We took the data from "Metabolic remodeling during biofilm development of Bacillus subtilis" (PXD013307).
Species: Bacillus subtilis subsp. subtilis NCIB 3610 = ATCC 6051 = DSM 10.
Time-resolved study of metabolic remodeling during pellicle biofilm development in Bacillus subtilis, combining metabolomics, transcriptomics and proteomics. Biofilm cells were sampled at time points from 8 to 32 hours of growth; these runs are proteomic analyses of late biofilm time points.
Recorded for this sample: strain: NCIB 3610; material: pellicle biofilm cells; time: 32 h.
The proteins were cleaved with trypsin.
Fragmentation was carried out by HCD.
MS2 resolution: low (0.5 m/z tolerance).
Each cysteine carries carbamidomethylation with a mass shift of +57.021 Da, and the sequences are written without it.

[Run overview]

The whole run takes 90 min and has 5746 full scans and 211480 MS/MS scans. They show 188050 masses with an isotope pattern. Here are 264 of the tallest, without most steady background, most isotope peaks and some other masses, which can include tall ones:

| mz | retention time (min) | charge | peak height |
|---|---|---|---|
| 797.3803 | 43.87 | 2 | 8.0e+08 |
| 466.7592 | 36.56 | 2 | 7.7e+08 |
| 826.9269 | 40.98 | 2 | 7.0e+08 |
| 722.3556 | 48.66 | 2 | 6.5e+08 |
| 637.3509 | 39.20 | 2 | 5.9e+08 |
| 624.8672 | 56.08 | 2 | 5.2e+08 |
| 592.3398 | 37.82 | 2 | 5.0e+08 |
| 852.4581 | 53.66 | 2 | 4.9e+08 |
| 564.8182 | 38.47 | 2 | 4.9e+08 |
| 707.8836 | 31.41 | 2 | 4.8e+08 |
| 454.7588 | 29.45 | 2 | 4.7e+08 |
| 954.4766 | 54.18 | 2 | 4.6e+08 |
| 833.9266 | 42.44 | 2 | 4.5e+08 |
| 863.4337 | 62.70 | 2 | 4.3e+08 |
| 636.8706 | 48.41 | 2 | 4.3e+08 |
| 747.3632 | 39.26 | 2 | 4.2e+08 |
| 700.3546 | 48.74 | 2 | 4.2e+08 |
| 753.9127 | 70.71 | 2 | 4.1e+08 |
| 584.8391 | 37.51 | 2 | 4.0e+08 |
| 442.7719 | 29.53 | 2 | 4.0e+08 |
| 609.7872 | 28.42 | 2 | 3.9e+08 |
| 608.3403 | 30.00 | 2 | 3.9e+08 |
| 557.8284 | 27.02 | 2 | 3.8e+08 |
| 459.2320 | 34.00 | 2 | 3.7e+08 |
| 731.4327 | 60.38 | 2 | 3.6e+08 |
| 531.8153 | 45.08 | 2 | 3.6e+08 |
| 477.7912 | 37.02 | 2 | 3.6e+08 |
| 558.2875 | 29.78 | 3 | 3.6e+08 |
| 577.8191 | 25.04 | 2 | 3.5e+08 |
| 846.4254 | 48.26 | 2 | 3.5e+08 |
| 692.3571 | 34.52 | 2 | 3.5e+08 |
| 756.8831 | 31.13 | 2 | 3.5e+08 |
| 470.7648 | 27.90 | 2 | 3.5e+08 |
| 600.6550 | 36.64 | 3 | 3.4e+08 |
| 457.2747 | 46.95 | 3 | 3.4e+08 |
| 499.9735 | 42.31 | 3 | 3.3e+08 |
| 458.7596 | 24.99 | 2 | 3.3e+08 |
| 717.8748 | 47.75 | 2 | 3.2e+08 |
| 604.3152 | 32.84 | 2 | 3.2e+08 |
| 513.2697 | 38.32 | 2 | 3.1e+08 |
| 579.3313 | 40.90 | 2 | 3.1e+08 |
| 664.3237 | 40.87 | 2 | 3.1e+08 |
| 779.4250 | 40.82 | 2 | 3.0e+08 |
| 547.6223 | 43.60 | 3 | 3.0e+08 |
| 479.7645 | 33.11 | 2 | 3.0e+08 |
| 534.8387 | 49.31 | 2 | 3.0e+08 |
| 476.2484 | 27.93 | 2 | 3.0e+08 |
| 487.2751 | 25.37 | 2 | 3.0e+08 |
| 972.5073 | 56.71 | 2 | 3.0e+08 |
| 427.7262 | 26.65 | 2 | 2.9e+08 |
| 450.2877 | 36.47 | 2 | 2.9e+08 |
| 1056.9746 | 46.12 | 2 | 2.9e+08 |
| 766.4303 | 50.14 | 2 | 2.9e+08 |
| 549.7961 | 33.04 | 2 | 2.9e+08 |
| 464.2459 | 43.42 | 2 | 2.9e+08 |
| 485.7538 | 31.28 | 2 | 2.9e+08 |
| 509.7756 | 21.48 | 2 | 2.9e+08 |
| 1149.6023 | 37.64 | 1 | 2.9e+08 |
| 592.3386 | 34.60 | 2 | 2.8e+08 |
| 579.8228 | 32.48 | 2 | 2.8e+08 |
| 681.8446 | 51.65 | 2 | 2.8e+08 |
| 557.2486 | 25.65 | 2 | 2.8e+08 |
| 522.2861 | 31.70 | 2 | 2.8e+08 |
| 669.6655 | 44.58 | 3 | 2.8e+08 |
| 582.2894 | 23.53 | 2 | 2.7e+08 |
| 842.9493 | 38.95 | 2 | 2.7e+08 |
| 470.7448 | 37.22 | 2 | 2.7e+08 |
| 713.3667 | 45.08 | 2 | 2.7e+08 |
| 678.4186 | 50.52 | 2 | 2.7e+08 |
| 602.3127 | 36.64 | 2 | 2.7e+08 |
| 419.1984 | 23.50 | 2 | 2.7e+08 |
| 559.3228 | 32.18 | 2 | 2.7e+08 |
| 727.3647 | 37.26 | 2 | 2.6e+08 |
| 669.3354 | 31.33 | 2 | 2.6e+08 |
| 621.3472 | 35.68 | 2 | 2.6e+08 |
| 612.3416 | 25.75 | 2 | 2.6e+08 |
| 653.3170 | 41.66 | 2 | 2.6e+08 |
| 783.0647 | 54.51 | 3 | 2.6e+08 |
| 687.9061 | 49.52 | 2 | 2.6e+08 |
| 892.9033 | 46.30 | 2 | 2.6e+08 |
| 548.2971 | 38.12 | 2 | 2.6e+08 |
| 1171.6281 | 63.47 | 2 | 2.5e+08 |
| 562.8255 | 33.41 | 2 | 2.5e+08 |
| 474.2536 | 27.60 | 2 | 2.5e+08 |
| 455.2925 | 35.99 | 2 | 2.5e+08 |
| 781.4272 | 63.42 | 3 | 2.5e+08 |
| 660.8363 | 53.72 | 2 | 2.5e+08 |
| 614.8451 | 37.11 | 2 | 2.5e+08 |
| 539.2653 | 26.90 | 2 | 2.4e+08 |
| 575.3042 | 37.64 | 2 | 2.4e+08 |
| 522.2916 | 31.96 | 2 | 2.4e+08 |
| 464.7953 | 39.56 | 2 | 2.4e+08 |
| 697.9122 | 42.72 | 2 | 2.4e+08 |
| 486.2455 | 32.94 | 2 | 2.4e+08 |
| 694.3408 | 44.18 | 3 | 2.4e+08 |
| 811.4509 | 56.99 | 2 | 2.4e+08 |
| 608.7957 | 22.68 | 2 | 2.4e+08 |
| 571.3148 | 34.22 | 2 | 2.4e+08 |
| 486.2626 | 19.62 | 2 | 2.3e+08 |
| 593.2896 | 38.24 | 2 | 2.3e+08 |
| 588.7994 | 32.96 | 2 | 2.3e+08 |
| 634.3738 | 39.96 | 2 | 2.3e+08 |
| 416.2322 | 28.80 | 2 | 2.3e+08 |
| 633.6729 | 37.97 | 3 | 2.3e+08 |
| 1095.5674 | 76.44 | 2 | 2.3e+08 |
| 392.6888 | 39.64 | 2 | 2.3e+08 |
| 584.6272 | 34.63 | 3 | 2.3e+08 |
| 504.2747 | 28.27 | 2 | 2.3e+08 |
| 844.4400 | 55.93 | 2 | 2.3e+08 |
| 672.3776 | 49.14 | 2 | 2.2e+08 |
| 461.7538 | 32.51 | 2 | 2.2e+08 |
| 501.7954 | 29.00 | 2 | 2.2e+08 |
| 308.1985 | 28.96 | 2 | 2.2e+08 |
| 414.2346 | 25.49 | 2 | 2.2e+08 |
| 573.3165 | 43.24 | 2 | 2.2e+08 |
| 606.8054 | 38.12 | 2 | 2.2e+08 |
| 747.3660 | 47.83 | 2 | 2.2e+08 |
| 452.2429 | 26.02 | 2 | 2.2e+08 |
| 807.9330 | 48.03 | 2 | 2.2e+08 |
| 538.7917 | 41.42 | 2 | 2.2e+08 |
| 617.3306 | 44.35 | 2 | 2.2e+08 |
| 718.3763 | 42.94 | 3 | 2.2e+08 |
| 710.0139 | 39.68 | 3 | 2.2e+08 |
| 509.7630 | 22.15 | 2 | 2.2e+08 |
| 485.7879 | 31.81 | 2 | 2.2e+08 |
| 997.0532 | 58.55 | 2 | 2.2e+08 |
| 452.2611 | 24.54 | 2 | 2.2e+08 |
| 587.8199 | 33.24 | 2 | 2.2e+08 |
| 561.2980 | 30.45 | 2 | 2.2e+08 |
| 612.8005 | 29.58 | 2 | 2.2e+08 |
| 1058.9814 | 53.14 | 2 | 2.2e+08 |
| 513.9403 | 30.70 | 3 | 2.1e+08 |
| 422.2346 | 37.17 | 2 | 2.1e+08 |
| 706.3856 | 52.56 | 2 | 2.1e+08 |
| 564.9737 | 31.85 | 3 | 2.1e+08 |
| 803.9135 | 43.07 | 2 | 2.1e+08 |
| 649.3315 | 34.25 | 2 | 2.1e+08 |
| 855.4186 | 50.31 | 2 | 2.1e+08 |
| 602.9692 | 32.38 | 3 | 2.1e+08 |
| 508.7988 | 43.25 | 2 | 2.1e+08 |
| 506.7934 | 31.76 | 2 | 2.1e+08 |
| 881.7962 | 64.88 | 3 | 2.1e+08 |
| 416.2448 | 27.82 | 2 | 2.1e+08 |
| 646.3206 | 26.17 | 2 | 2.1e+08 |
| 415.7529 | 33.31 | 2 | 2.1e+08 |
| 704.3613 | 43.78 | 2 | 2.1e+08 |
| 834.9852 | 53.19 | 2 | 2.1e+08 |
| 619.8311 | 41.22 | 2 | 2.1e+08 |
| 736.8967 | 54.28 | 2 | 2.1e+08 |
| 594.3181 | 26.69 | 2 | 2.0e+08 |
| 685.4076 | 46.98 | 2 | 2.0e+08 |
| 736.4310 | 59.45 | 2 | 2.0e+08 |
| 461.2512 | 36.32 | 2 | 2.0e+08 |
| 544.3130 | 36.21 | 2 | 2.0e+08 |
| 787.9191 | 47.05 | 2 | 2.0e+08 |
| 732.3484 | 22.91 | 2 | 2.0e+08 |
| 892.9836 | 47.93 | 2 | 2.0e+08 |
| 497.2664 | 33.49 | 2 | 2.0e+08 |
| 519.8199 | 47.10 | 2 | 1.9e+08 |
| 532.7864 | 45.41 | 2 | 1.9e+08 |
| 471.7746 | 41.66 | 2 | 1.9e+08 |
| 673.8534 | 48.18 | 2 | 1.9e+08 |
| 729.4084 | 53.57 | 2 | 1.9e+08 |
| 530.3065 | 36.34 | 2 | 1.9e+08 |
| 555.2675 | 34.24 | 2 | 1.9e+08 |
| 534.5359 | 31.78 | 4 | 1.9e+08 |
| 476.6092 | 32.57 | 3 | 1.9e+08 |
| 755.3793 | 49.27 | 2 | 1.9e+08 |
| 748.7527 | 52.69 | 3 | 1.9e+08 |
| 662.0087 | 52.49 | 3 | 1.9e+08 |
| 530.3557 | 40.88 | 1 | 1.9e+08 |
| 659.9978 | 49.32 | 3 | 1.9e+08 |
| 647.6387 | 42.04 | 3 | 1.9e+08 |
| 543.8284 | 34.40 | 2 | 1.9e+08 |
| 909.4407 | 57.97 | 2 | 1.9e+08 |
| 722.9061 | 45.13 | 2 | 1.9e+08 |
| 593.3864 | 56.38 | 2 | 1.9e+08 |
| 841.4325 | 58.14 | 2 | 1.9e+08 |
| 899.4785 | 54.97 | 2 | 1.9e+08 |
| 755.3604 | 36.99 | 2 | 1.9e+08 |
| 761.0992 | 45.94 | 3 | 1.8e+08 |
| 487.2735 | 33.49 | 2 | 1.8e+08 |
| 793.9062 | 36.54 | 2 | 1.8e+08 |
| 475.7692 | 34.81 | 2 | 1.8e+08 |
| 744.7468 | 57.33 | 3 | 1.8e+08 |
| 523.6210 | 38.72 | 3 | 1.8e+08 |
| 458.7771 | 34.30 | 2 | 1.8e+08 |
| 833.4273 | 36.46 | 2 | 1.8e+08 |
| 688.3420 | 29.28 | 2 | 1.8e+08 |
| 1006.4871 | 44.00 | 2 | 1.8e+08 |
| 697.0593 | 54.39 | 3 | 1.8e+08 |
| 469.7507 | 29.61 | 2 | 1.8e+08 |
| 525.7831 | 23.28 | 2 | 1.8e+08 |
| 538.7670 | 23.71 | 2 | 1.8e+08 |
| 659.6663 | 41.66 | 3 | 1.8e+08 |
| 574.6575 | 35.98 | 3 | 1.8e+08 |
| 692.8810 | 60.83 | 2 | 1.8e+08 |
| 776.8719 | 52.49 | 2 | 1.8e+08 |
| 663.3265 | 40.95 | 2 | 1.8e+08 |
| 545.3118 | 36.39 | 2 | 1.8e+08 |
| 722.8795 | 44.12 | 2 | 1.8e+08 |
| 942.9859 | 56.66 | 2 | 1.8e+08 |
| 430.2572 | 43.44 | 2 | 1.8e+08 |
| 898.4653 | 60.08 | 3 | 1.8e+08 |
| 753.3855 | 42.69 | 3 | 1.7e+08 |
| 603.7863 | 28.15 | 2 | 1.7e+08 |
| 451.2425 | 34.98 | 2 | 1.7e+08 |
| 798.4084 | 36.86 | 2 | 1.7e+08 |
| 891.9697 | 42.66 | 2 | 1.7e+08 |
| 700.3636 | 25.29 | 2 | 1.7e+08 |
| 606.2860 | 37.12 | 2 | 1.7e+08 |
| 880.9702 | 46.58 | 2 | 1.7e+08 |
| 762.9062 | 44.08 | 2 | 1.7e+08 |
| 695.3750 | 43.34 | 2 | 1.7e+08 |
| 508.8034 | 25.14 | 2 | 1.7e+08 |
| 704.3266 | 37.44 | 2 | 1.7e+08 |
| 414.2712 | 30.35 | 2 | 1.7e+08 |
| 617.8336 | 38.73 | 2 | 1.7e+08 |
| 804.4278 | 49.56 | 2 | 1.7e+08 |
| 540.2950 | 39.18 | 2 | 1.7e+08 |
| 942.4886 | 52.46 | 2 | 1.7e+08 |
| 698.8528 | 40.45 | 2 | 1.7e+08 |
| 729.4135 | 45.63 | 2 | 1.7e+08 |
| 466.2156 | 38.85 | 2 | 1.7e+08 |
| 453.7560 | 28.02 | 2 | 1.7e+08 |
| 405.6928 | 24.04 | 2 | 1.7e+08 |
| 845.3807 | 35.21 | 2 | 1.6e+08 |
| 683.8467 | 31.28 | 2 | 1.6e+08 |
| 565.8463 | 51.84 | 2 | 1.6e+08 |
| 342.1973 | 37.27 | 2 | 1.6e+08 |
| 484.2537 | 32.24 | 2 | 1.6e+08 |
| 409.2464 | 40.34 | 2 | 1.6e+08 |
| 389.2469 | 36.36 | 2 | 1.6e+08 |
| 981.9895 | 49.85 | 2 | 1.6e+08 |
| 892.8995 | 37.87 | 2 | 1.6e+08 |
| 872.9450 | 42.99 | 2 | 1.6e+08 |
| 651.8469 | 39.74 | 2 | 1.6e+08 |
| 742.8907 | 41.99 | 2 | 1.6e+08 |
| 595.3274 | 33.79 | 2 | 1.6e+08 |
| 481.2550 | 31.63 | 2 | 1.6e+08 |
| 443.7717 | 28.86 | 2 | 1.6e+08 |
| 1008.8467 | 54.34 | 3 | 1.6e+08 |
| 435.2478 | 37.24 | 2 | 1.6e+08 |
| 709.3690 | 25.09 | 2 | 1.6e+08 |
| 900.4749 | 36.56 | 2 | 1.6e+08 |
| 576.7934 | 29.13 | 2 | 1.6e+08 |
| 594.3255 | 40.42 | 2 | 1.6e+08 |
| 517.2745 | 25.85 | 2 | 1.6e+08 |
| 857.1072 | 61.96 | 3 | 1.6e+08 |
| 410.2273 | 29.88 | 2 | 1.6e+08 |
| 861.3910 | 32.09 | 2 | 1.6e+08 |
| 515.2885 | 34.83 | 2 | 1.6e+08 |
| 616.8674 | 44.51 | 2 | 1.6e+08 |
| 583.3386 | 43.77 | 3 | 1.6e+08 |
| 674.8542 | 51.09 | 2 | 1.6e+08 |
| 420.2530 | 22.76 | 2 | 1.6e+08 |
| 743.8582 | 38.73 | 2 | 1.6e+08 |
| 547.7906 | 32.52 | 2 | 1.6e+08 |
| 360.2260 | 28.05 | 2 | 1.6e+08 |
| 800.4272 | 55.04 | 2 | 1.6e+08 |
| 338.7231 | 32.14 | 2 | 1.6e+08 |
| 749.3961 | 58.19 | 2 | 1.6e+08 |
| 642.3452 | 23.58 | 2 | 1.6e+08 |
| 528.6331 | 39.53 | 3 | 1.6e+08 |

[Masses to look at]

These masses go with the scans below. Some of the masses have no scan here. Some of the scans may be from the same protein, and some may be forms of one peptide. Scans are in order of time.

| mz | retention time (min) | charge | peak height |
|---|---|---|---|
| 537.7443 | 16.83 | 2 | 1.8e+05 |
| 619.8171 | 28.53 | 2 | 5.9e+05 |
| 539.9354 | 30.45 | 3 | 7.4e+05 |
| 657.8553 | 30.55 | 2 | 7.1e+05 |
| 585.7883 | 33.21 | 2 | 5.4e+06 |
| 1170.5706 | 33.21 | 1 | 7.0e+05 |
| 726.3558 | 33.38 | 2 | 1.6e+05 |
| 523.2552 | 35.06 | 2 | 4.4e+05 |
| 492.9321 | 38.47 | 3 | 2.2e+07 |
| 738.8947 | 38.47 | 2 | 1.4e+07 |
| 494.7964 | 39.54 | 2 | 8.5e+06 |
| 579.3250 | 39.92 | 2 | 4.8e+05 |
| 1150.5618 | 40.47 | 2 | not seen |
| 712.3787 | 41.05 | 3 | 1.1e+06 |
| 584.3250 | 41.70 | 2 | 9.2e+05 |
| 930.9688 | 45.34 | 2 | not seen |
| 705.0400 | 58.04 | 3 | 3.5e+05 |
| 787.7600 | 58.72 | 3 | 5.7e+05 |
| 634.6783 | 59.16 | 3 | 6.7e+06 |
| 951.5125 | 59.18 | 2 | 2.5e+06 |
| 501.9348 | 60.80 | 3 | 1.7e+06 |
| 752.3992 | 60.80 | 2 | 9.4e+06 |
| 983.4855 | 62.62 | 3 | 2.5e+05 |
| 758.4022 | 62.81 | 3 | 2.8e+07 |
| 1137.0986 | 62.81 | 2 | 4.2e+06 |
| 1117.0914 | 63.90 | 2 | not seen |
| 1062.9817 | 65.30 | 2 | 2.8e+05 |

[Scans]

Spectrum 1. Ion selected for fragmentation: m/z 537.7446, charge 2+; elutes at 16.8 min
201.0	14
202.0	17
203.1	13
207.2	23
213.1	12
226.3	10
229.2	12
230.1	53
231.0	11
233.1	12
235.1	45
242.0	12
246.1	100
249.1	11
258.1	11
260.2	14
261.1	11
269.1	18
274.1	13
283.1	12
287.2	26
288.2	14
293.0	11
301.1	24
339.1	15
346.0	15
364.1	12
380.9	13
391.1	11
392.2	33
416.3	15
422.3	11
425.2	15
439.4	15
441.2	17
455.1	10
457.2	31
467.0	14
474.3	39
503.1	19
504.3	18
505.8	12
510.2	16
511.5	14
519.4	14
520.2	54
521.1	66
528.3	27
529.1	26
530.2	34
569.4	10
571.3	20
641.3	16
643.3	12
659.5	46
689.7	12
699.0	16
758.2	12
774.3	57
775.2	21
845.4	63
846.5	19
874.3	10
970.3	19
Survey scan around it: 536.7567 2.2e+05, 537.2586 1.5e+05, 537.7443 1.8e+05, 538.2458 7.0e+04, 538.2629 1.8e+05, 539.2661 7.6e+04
Matched peaks: y4+ 530.2, y5+ +E 659.5, y6+ +D 774.3, y7+ +A 845.4, b2+ +ND 230.1, b3+ +A 301.1, b2-NH3+ 213.1, b3-H2O+ 283.1, a2+ 202.0, y3+ or b4+ 416.3, b6-H2O+ or y5-H2O+ 641.3, y6+ isotope 775.2, y7+ isotope 846.5
Best candidate: NDADENQLR (99%)
Source protein: Endonuclease YhcR (yhcR, P54602)

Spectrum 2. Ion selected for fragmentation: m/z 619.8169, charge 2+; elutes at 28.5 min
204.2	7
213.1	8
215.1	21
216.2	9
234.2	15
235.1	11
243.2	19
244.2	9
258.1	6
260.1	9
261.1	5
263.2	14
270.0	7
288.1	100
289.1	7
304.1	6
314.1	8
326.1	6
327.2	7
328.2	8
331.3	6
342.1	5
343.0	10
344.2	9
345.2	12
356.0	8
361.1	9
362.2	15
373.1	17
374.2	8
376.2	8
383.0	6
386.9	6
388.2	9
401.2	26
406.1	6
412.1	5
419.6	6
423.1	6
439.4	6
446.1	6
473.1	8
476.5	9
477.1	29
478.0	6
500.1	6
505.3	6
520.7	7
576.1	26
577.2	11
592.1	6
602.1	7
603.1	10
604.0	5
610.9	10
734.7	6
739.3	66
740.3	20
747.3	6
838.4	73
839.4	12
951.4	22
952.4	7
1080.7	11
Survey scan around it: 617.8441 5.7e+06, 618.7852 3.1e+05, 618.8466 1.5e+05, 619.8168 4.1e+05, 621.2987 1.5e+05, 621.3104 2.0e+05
Matched peaks: y2+ +SK 234.2, y3+ +Q 362.2, y4+ +D 477.1, y6+ +YV 739.3, y7+ +V 838.4, y7++ 419.6, y8+ +I 951.4, y8++ 476.5, b3+ +SAE 288.1, b4+ +I 401.2, b5+ +V 500.1, y3-NH3+ 345.2, b3-H2O+ 270.0, a3+ 260.1, a4+ 373.1, y5+ or y10++ 576.1, precursor-H2O++ 610.9, y4+ isotope 478.0, y6+ isotope 740.3, y7+ isotope 839.4, y8+ isotope 952.4
Best candidate: SAEIVYVDQSK (99%)
Source protein: Endonuclease YhcR (yhcR, P54602)

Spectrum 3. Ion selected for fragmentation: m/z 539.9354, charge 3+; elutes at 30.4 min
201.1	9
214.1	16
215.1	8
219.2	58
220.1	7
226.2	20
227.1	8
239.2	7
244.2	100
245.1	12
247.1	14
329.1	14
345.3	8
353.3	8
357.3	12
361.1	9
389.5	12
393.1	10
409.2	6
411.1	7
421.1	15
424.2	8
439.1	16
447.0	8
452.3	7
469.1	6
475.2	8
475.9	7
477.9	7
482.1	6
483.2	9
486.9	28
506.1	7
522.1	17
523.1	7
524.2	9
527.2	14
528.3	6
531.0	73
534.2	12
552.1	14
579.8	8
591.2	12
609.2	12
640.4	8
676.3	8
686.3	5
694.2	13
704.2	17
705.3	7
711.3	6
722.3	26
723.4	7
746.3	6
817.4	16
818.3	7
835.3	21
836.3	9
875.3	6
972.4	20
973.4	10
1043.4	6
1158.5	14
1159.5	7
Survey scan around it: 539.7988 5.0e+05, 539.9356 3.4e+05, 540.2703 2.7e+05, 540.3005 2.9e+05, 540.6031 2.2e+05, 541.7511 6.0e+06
Matched peaks: y2+ +PK 244.2, y3+ +T 345.3, y4+ +H 482.1, y6+ +TY 746.3, y7+ +E 875.3, y8+ +P 972.4, y8++ 486.9, y9+ +A 1043.4, y9++ 522.1, y10+ +D 1158.5, y10++ 579.8, y12++ +NV 686.3, b2+ +FV 247.1, b3+ +N 361.1, y2-H2O+ 226.2, a2+ 219.2, precursor-H2O+++ 534.2, y10+ isotope 1159.5
Best candidate: FVNVDAPETYHTPK (99%)
Source protein: Endonuclease YhcR (yhcR, P54602)

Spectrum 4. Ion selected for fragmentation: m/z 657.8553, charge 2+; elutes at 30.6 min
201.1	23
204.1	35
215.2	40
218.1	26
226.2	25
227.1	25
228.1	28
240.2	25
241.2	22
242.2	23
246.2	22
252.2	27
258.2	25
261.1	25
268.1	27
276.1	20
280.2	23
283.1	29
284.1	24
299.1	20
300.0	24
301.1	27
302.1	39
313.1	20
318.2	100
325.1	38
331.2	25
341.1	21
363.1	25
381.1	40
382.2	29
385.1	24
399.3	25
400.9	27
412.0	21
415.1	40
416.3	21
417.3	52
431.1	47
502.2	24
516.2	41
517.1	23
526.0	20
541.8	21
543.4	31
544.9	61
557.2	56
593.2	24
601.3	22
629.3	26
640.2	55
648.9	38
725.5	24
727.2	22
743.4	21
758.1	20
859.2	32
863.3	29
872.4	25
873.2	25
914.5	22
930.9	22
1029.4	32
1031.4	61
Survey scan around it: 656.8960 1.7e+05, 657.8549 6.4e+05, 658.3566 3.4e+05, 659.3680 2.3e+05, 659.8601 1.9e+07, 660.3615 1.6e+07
Matched peaks: y2+ +GK 204.1, y3+ +G 261.1, y4+ +G 318.2, y5+ +I 431.1, y6+ +A 502.2, y9+ +DQN 859.2, y11+ +TA 1031.4, y11++ 516.2, y13++ +II 629.3, b3+ +GII 284.1, b4+ +T 385.1, y4-NH3+ 301.1, precursor-H2O++ 648.9
Best candidate: GIITADQNAIGGGK (99%)
Source protein: Endonuclease YhcR (yhcR, P54602)

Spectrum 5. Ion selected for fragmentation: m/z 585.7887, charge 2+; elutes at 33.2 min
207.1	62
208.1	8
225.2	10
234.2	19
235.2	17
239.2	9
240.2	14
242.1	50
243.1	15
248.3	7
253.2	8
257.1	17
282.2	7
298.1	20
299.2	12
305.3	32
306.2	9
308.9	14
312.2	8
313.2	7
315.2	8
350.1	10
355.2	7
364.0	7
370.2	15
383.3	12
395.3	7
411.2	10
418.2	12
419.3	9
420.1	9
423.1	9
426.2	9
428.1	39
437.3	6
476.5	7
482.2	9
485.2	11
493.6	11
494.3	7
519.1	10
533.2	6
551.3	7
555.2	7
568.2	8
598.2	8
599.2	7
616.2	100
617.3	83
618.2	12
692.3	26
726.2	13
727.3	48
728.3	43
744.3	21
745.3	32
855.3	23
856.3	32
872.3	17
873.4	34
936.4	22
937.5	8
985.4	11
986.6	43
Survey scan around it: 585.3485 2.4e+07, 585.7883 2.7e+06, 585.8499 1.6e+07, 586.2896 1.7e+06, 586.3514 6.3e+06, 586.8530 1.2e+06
Matched peaks: y2+ +TK 248.3, y3+ +Y 411.2, y4+ +A 482.2, y5++ +I 298.1, y6+ +P 692.3, y8+ +DE 936.4, b3+ +SFD 350.1, y9-H2O++ 533.2, a2+ 207.1, y8+ isotope 937.5
Best candidate: SFDEPIAYTK (85%)
Source protein: Endonuclease YhcR (yhcR, P54602)

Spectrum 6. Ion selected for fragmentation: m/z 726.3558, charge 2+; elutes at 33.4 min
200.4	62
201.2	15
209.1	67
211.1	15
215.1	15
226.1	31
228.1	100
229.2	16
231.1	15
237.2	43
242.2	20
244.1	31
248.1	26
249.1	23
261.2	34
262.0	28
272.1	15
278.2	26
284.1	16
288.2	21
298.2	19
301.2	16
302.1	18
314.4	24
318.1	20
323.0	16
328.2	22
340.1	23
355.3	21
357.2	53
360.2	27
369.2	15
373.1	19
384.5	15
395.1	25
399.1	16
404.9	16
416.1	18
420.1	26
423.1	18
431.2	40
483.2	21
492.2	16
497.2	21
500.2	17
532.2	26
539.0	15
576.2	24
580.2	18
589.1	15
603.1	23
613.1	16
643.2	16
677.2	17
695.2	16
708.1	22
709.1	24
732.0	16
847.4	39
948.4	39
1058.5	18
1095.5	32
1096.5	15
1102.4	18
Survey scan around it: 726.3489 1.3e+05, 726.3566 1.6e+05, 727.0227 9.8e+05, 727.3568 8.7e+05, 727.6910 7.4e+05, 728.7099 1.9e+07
Matched peaks: y2+ +NK 261.2, y3+ +V 360.2, y4+ +A 431.2, y5+ +T 532.2, y6++ +A 302.1, y8+ +DE 847.4, y9+ +T 948.4, y10+ +F 1095.5, b2+ +NI 228.1, b3+ +E 357.2, y2-NH3+ 244.1, b2-NH3+ 211.1, b3-NH3+ 340.1, y10+ isotope 1096.5
Best candidate: NIEFTDEATAVNK (99%)
Source protein: Endonuclease YhcR (yhcR, P54602)

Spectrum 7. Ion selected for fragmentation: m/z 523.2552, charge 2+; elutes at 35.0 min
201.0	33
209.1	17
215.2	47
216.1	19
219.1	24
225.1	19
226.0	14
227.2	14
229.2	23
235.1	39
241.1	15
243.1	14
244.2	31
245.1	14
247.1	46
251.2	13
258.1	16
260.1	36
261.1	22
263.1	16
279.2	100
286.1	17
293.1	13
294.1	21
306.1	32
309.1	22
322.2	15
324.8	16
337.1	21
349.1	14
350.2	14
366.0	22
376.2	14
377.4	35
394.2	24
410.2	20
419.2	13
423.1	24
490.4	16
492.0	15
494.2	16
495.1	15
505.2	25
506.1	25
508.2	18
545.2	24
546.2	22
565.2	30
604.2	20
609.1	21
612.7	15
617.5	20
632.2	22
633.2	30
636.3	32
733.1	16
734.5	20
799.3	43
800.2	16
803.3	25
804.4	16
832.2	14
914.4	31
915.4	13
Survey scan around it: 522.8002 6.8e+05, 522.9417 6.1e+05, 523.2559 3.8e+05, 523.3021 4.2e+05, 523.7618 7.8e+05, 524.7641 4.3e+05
Matched peaks: y2+ +LK 260.1, y3+ +Y 423.1, y4+ +A 494.2, y5+ +A 565.2, y6+ +A 636.3, y7+ +Y 799.3, y8+ +D 914.4, b2+ +MD 247.1, b3+ +Y 410.2, y2-NH3+ 243.1, y7+ isotope 800.2, y8+ isotope 915.4
Best candidate: MDYAAAYLK (99%)
Source protein: Endonuclease YhcR (yhcR, P54602)

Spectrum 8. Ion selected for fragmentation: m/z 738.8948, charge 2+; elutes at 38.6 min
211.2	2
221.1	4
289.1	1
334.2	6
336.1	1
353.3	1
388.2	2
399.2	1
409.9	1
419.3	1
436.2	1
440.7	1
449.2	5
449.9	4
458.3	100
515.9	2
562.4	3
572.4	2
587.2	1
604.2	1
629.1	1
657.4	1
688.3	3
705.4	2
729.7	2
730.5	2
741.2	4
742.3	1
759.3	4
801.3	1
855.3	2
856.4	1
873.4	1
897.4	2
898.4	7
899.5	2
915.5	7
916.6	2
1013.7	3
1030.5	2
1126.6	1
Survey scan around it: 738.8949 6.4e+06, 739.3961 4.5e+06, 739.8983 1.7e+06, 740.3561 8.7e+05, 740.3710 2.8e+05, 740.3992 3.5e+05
Matched peaks: y3+ +GRR 388.2, y6+ +TSE 705.4, y8+ +PL 915.5, y8++ 458.3, y9++ +D 515.9, b2+ +YG 221.1, b3+ +I 334.2, b5+ +ID 562.4, y6-NH3+ 688.3, y8-NH3+ 898.4, y8-H2O++ 449.2, b8-H2O+ 855.3, b8-H2O+ isotope 856.4, y8-NH3+ isotope 899.5, y8+ isotope 916.6
Best candidate: YGIIDPLTSEGRR (99%)
Source protein: UTP--glucose-1-phosphate uridylyltransferase (gtaB, Q05852)

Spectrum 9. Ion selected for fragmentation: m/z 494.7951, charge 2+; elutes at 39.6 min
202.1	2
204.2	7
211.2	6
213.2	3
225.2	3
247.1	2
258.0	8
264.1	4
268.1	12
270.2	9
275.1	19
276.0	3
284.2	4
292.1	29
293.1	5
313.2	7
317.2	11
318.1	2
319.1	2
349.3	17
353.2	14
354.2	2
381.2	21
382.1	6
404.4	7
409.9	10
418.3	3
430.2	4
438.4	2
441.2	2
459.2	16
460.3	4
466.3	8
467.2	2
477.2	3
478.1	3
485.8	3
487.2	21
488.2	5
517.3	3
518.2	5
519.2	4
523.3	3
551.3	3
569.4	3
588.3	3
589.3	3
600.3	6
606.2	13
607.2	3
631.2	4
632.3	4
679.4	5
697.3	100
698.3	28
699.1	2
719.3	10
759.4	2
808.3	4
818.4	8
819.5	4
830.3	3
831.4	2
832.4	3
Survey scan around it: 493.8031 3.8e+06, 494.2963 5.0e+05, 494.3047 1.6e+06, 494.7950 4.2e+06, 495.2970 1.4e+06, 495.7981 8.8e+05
Matched peaks: y2+ +GK 204.2, y3+ +L 317.2, y4+ +L 430.2, y5+ +G 487.2, y6+ +I 600.3, y7+ +P 697.3, y7++ 349.3, b2+ +YQ 292.1, b2-NH3+ 275.1, a2+ 264.1, y5+ isotope 488.2, y7+ isotope 698.3
Best candidate: YQPIGLLGK (99%)
Source protein: Endonuclease YhcR (yhcR, P54602)

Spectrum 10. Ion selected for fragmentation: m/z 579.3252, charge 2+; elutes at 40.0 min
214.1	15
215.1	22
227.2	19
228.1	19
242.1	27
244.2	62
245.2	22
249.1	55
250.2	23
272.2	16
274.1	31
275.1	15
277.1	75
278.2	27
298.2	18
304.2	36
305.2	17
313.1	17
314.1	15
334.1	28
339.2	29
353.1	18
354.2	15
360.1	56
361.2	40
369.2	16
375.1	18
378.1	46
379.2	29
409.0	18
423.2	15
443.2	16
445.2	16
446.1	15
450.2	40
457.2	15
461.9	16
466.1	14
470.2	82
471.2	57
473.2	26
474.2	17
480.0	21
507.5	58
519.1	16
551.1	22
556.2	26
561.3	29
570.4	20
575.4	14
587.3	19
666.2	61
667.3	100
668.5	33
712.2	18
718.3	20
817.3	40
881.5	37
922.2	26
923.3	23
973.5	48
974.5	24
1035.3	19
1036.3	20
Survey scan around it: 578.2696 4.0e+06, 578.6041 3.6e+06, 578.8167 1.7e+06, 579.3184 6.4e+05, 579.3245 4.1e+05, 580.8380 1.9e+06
Matched peaks: y3+ +IDK 375.1, y6+ +DVE 718.3, y6++ 360.1, y7+ +V 817.3, y9+ +GV 973.5, b3+ +AIG 242.1, a3+ 214.1, a4+ 313.1, precursor-H2O++ 570.4, y9+ isotope 974.5
Best candidate: AIGVVDVEIDK (95%)
Source protein: Endonuclease YhcR (yhcR, P54602)

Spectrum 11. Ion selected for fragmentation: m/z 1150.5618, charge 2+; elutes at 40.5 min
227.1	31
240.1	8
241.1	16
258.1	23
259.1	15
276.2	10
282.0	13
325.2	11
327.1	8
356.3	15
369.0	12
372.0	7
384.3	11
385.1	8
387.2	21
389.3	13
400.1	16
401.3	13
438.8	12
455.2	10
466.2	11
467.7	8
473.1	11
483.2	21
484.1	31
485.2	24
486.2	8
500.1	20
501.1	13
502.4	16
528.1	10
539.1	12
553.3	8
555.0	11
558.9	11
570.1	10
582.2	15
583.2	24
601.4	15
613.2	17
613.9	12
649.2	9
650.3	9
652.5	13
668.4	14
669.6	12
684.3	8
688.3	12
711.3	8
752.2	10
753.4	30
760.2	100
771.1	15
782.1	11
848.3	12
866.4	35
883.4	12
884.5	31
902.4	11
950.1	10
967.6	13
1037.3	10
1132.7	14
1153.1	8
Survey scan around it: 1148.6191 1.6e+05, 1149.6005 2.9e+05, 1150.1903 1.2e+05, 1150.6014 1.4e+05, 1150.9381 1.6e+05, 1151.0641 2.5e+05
Matched peaks: y3+ +VDR 389.3, y4+ +I 502.4, y6+ +EG 688.3, y13++ 711.3, y14++ +P 760.2, b2+ +LL 227.1, b3+ +E 356.3, b5+ +EQ 613.2, y3-NH3+ 372.0, a7+ 753.4, y9+ or y19++ 1037.3
Best candidate: LLEEQPAPPSAEGEYEGIVDR selected as M+1 (99%)
Source protein: Endonuclease YhcR (yhcR, P54602)

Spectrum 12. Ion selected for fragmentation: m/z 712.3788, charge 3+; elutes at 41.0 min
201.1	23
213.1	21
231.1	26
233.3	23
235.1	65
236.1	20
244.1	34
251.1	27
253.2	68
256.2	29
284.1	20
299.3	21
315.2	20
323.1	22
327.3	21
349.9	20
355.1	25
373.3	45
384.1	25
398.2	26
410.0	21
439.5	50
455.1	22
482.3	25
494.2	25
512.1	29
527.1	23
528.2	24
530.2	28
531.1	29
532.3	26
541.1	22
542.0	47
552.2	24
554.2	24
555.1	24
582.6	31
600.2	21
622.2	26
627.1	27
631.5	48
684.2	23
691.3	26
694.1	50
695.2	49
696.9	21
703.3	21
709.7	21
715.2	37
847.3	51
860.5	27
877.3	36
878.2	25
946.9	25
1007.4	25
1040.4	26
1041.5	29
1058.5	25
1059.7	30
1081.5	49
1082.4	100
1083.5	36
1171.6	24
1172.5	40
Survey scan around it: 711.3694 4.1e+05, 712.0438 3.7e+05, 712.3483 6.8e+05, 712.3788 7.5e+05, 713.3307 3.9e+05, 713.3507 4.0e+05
Matched peaks: none
Best candidate: none found

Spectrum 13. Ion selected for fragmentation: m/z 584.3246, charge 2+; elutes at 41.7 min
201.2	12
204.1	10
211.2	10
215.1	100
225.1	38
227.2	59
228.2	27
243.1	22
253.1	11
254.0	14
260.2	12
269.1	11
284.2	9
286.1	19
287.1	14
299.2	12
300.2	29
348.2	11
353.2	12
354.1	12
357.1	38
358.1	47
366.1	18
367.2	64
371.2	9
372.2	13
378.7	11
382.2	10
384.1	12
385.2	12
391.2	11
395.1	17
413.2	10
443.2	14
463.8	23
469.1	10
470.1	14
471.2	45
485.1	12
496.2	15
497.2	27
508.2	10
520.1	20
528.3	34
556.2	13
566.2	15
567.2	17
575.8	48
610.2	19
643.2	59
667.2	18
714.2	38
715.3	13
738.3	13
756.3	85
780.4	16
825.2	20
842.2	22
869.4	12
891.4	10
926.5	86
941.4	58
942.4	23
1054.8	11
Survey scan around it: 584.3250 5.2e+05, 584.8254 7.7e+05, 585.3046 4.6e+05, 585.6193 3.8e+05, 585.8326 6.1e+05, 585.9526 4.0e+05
Matched peaks: y2+ +GK 204.1, y3+ +Y 367.2, y4+ +E 496.2, y5+ +F 643.2, y6+ +A 714.2, y6++ 358.1, y7+ +Q 842.2, y8+ +V 941.4, y8++ 471.2, y9++ +I 528.3, b2+ +LI 227.2, b5-NH3+ 508.2, y6+ isotope 715.3, y8+ isotope 942.4
Best candidate: LIVQAFEYGK (99%)
Source protein: Endonuclease YhcR (yhcR, P54602)

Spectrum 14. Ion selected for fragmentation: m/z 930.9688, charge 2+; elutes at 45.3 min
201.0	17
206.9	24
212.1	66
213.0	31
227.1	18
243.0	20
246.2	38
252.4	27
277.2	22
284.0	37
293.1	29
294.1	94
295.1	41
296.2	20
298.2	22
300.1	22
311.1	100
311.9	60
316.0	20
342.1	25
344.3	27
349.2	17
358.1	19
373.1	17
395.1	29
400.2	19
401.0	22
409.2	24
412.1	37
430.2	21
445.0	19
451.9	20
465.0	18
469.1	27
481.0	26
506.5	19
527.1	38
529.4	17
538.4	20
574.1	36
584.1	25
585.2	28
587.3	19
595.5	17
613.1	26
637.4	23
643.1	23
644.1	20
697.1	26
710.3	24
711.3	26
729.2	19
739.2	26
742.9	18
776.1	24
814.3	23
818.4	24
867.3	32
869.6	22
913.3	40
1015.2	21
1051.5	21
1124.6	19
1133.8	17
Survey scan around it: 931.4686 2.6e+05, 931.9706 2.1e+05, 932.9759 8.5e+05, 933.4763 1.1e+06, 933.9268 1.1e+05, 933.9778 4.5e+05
Matched peaks: y2+ +VK 246.2, y3+ +Y 409.2, y5+ +VE 637.4, y9+ 1051.5, b2+ +NP 212.1, b3+ +V 311.1, b4+ +T 412.1, b5+ +G 469.1, b3-H2O+ 293.1, b3-NH3+ 294.1, b4-NH3+ 395.1
Best candidate: NPVTGPEDLEATVEYVK (99%)
Source protein: Endonuclease YhcR (yhcR, P54602)

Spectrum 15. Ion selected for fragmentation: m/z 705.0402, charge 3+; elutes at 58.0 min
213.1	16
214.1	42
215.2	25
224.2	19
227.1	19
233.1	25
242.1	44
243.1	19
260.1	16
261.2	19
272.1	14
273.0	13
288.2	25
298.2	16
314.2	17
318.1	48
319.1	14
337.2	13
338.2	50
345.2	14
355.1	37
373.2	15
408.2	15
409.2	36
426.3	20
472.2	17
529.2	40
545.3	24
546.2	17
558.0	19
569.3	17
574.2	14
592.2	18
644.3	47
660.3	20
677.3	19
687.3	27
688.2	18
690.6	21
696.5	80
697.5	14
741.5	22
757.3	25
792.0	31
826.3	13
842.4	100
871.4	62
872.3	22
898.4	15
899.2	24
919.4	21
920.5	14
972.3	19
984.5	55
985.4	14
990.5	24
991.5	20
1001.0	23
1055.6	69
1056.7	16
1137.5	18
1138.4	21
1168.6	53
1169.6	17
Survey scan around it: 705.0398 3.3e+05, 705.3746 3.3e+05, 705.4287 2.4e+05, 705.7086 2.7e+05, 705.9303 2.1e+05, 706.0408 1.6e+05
Matched peaks: y2+ +LR 288.2, y4+ +KE 545.3, y5+ +D 660.3, y7+ +MQ 919.4, y8+ +A 990.5, y9+ +F 1137.5, y9++ 569.3, y11++ +LE 690.6, y14++ +TTT 842.4, y15++ +I 898.4, y17++ +GF 1001.0, b3+ +LGF 318.1, y16++ or y8-H2O+ 972.3, y7+ isotope 920.5
Best candidate: LGFITTTLEFAMQDKELR (99%)
Source protein: UTP--glucose-1-phosphate uridylyltransferase (gtaB, Q05852)

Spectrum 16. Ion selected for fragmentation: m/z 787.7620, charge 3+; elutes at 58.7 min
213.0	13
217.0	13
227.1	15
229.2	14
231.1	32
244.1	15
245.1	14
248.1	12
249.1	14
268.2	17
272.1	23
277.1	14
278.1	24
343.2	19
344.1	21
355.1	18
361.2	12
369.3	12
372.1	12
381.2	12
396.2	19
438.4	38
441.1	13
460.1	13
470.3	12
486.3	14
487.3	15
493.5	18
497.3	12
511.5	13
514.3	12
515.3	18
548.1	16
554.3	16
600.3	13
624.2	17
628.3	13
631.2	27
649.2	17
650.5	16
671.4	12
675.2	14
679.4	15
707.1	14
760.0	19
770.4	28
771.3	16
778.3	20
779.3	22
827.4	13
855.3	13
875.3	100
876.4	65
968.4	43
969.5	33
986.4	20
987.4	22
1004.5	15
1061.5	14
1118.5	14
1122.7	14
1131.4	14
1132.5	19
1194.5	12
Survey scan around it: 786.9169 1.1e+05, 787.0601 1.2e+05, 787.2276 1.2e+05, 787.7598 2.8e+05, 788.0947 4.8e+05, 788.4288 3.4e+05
Matched peaks: y2+ +TK 248.1, y3+ +L 361.2, y4+ +V 460.1, y6+ +GN 631.2, y7+ +F 778.3, y8+ +P 875.3, y8++ 438.4, b4+ 396.2, b5+ +T 497.3, b5++ 249.1, b8+ +WGD 855.3, b9+ +L 968.4, b10+ +Y 1131.4, y3-NH3+ 344.1, y9-NH3+ 986.4, a8+ 827.4, y4++ or y2-NH3+ 231.1, y8+ isotope 876.4, b9+ isotope 969.5
Best candidate: KGPITWGDLYNIQPFGNVLTK (99%)
Source protein: Endonuclease YhcR (yhcR, P54602)

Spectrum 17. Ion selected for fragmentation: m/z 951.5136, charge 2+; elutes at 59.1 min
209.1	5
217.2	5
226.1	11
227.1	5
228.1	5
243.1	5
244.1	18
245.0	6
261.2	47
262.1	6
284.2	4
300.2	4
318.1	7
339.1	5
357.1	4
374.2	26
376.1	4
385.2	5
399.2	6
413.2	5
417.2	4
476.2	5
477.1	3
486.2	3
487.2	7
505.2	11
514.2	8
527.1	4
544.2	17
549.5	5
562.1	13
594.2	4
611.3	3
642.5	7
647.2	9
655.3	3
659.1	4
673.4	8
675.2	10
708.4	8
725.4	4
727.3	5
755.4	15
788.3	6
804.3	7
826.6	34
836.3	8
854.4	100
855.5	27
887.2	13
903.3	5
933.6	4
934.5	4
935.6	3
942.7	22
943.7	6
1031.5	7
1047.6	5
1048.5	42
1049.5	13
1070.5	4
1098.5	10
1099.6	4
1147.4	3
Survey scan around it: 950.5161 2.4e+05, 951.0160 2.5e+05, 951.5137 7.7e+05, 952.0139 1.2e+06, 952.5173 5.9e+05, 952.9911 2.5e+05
Matched peaks: y2+ +NK 261.2, y3+ +L 374.2, y4+ +L 487.2, y5+ +G 544.2, y6+ +E 673.4, y7+ +M 804.3, y9+ +PF 1048.5, y15++ 887.2, b3+ +ELR 399.2, b4+ +D 514.2, b6+ +QL 755.4, b7+ +V 854.4, b9+ +PF 1098.5, b12++ +MEG 708.4, y2-NH3+ 244.1, y3-NH3+ 357.1, y6-H2O+ 655.3, y9-NH3+ 1031.5, b2-NH3+ 226.1, b7-H2O+ 836.3, a4+ 486.2, a6+ 727.3, a9+ 1070.5, precursor-H2O++ 942.7, b7+ isotope 855.5, y9+ isotope 1049.5, b9+ isotope 1099.6
Best candidate: ELRDQLVPFMEGLLNK (99%)
Source protein: UTP--glucose-1-phosphate uridylyltransferase (gtaB, Q05852)

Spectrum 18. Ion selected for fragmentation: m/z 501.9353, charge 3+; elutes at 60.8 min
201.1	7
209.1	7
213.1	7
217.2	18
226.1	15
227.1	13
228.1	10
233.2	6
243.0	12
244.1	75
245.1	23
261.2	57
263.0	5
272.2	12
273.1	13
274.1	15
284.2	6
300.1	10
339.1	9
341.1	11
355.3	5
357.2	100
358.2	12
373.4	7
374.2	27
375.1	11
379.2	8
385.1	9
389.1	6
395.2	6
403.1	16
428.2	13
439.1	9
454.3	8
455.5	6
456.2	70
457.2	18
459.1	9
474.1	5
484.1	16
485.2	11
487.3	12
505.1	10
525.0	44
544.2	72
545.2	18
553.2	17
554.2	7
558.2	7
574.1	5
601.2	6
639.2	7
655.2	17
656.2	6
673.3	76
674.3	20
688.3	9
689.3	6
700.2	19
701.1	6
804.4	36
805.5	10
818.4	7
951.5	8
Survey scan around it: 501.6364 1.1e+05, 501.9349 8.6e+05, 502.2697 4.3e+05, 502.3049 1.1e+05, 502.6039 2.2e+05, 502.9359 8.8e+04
Relative to scan 17, this peptide measures about 398.23 Da lighter. Shared peaks include that scan's y2+, y3+, y4+, y5+, y6+ and y7+. Moved by the same mass: that scan's b6+ to 357.2 (b3+ here), b7+ to 456.2 (b4+ here), b9+ to 700.2 (b6+ here).
Matched peaks: y2+ +NK 261.2, y3+ +L 374.2, y4+ +L 487.3, y5+ +G 544.2, y6+ +E 673.3, y7+ +M 804.4, y8+ +F 951.5, y9++ +P 525.0, b2+ +DQ 244.1, b3+ +L 357.2, b4+ +V 456.2, b5+ +P 553.2, b6+ +F 700.2, b2-H2O+ 226.1, b3-H2O+ 339.1, a4+ 428.2, b3+ isotope 358.2, b4+ isotope 457.2, y5+ isotope 545.2, b5+ isotope 554.2, y6+ isotope 674.3, b6+ isotope 701.1, y7+ isotope 805.5
Best candidate: DQLVPFMEGLLNK (99%)
Source protein: UTP--glucose-1-phosphate uridylyltransferase (gtaB, Q05852)

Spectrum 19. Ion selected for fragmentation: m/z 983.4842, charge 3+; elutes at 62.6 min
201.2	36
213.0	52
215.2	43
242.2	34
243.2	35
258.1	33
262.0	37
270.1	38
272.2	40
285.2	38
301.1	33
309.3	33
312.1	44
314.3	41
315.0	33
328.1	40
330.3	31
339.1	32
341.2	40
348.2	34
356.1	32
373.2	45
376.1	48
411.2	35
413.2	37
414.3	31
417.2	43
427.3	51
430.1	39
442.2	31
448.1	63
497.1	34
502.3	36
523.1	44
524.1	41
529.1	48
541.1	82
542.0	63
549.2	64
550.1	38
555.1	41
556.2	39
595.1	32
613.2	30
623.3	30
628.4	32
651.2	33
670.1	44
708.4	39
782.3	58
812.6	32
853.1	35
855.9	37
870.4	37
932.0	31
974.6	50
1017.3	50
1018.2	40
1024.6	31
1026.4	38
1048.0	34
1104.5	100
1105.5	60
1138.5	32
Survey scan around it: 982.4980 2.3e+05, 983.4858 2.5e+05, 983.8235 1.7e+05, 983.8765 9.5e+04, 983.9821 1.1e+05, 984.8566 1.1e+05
Matched peaks: y2+ +DK 262.0, y3+ +W 448.1, y4+ +T 549.2, y8+ 1017.3, y9+ +S 1104.5, b3+ +EII 356.1, b5+ +NA 541.1, b7+ +QI 782.3, a3+ 328.1, y8+ isotope 1018.2, y9+ isotope 1105.5
Best candidate: EIINAQISPVFGPDYSISGFTYTWDK (90%)
Source protein: Endonuclease YhcR (yhcR, P54602)

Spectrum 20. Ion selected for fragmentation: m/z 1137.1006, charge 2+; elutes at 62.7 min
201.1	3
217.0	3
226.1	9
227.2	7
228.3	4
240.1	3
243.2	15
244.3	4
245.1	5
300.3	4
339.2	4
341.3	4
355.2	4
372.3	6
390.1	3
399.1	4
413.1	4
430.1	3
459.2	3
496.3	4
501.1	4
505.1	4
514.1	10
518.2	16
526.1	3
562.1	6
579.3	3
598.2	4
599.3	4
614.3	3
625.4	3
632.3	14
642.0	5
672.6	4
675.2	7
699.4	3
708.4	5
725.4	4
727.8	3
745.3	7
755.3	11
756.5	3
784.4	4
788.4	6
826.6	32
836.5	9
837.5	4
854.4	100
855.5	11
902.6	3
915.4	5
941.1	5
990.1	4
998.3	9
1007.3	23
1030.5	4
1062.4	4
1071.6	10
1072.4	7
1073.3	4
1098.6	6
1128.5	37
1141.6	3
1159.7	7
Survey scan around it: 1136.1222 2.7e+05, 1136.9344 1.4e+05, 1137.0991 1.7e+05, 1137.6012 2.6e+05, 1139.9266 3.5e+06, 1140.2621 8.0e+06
Relative to scan 17, the neutral mass is about 371.17 Da heavier. The peaks in common include scan 17's b3+, b4+, b6+, b7+ and b9+. Shifted by that mass: scan 17's y2+ to 632.3 (y5+ here), y3+ to 745.3 (y6+ here), y5+ to 915.4 (y8+ here).
Matched peaks: y3+ +EEI 390.1, y4+ +K 518.2, y5+ +N 632.3, y6+ +L 745.3, y8+ +GL 915.4, b2+ +EL 243.2, b3+ +R 399.1, b4+ +D 514.1, b6+ +QL 755.3, b7+ +V 854.4, b9+ +PF 1098.6, b18++ 1071.6, y4-NH3+ 501.1, b2-NH3+ 226.1, b4-H2O+ 496.3, b7-H2O+ 836.5, a7+ 826.6, b17++ or y17-H2O++ 1007.3, b7+ isotope 855.5
Best candidate: ELRDQLVPFMEGLLNKEEI (99%)
Source protein: UTP--glucose-1-phosphate uridylyltransferase (gtaB, Q05852)

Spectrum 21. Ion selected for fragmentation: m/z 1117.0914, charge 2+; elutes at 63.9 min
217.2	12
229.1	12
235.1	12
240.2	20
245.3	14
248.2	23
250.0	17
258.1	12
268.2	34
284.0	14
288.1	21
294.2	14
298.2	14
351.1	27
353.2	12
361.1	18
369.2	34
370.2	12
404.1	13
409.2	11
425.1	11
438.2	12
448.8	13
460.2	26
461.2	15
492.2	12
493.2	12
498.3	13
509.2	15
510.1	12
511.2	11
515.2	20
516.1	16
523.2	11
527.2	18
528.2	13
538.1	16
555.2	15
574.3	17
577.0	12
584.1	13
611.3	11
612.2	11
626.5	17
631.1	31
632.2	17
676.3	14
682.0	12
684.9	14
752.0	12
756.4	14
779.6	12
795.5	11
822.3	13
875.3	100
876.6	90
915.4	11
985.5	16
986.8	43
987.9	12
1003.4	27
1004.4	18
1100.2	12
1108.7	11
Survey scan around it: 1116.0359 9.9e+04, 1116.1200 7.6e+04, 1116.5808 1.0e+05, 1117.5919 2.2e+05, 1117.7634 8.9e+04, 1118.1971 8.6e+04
Against scan 16, this peptide measures about 128.10 Da lighter. Shared peaks include scan 16's y2+, y3+, y4+, y6+ and y8+. Shifted by that mass: scan 16's b4+ to 268.2 (b3+ here), b5+ to 369.2 (b4+ here).
Matched peaks: y2+ +TK 248.2, y3+ +L 361.1, y4+ +V 460.2, y5+ +N 574.3, y6+ +G 631.1, y8+ +PF 875.3, b3+ +GPI 268.2, b4+ +T 369.2, b5+ +W 555.2, b3-H2O+ 250.0, b4-H2O+ 351.1, b8-H2O+ 822.3, a3+ 240.2, a5+ 527.2, b9-H2O+ or y9-H2O+ 985.5, b9+ or y9+ 1003.4, b4+ isotope 370.2
Best candidate: GPITWGDLYNIQPFGNVLTK (99%)
Source protein: Endonuclease YhcR (yhcR, P54602)

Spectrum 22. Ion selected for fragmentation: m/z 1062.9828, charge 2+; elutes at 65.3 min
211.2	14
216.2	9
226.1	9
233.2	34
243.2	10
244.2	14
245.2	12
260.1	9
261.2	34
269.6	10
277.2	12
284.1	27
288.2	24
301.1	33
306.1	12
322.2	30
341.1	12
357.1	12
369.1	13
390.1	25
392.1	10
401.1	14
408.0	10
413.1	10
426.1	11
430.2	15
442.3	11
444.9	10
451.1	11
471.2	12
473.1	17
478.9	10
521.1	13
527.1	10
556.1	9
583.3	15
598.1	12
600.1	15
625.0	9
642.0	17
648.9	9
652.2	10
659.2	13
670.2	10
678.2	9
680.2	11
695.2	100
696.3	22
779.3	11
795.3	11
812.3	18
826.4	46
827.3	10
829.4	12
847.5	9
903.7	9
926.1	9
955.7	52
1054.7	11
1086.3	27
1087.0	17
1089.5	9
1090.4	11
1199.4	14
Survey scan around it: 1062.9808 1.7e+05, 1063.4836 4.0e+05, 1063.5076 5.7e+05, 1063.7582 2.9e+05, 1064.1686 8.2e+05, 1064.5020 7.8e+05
Matched peaks: y2+ +FR 322.2, y3+ +E 451.1, y4+ +F 598.1, y5+ +P 695.2, y6+ +M 826.4, y7+ +E 955.7, y8+ +M 1086.3, y9+ +L 1199.4, y10++ +P 648.9, b3+ +GIW 357.1, b4+ +N 471.2, b5+ +E 600.1, b7+ +ND 829.4, y5-NH3+ 678.2, b7-NH3+ 812.3, y6+ isotope 827.3
Best candidate: GIWNENDPLMEMPFEFR (99%)
Source protein: Endonuclease YhcR (yhcR, P54602)

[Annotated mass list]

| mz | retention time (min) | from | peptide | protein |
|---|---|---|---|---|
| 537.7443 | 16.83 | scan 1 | NDADENQLR | yhcR |
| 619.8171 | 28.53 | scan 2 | SAEIVYVDQSK | yhcR |
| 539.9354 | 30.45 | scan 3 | FVNVDAPETYHTPK | yhcR |
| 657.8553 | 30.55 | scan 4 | GIITADQNAIGGGK | yhcR |
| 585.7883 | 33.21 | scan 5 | SFDEPIAYTK | yhcR |
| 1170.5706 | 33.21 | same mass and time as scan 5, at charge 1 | SFDEPIAYTK | yhcR |
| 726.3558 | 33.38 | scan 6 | NIEFTDEATAVNK | yhcR |
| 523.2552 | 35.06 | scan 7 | MDYAAAYLK | yhcR |
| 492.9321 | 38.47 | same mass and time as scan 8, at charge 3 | YGIIDPLTSEGRR | gtaB |
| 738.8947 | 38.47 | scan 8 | YGIIDPLTSEGRR | gtaB |
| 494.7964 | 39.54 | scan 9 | YQPIGLLGK | yhcR |
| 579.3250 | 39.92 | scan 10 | AIGVVDVEIDK | yhcR |
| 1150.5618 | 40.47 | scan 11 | LLEEQPAPPSAEGEYEGIVDR selected as M+1 | yhcR |
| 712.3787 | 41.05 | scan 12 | no label | - |
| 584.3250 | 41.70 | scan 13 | LIVQAFEYGK | yhcR |
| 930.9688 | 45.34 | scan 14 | NPVTGPEDLEATVEYVK | yhcR |
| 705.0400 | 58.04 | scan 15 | LGFITTTLEFAMQDKELR | gtaB |
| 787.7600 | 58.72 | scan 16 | KGPITWGDLYNIQPFGNVLTK | yhcR |
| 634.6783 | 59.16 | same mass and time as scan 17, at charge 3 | ELRDQLVPFMEGLLNK | gtaB |
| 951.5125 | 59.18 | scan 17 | ELRDQLVPFMEGLLNK | gtaB |
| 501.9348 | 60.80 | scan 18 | DQLVPFMEGLLNK | gtaB |
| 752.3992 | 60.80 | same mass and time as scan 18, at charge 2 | DQLVPFMEGLLNK | gtaB |
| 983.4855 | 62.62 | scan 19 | EIINAQISPVFGPDYSISGFTYTWDK | yhcR |
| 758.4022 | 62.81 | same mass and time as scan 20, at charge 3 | ELRDQLVPFMEGLLNKEEI | gtaB |
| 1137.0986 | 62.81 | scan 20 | ELRDQLVPFMEGLLNKEEI | gtaB |
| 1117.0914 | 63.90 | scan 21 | GPITWGDLYNIQPFGNVLTK | yhcR |
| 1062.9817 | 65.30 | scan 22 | GIWNENDPLMEMPFEFR | yhcR |

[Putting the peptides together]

- Scans 1, 2, 3, 4, 5, 6, 7, 9, 10, 11, 13, 14, 16, 19, 21 and 22: 16 peptides of Endonuclease YhcR (yhcR, P54602). These scans cover residues 190-203, 364-384, 405-427, 513-529, 623-631, 762-774, 837-857, 866-876, 951-971, 981-1006 and 1044-1079 of its 1217 residues.
- Scans 8, 15, 17, 18 and 20: 5 peptides of UTP--glucose-1-phosphate uridylyltransferase (gtaB, Q05852). These scans cover residues 170-182 and 259-292 of its 292 residues.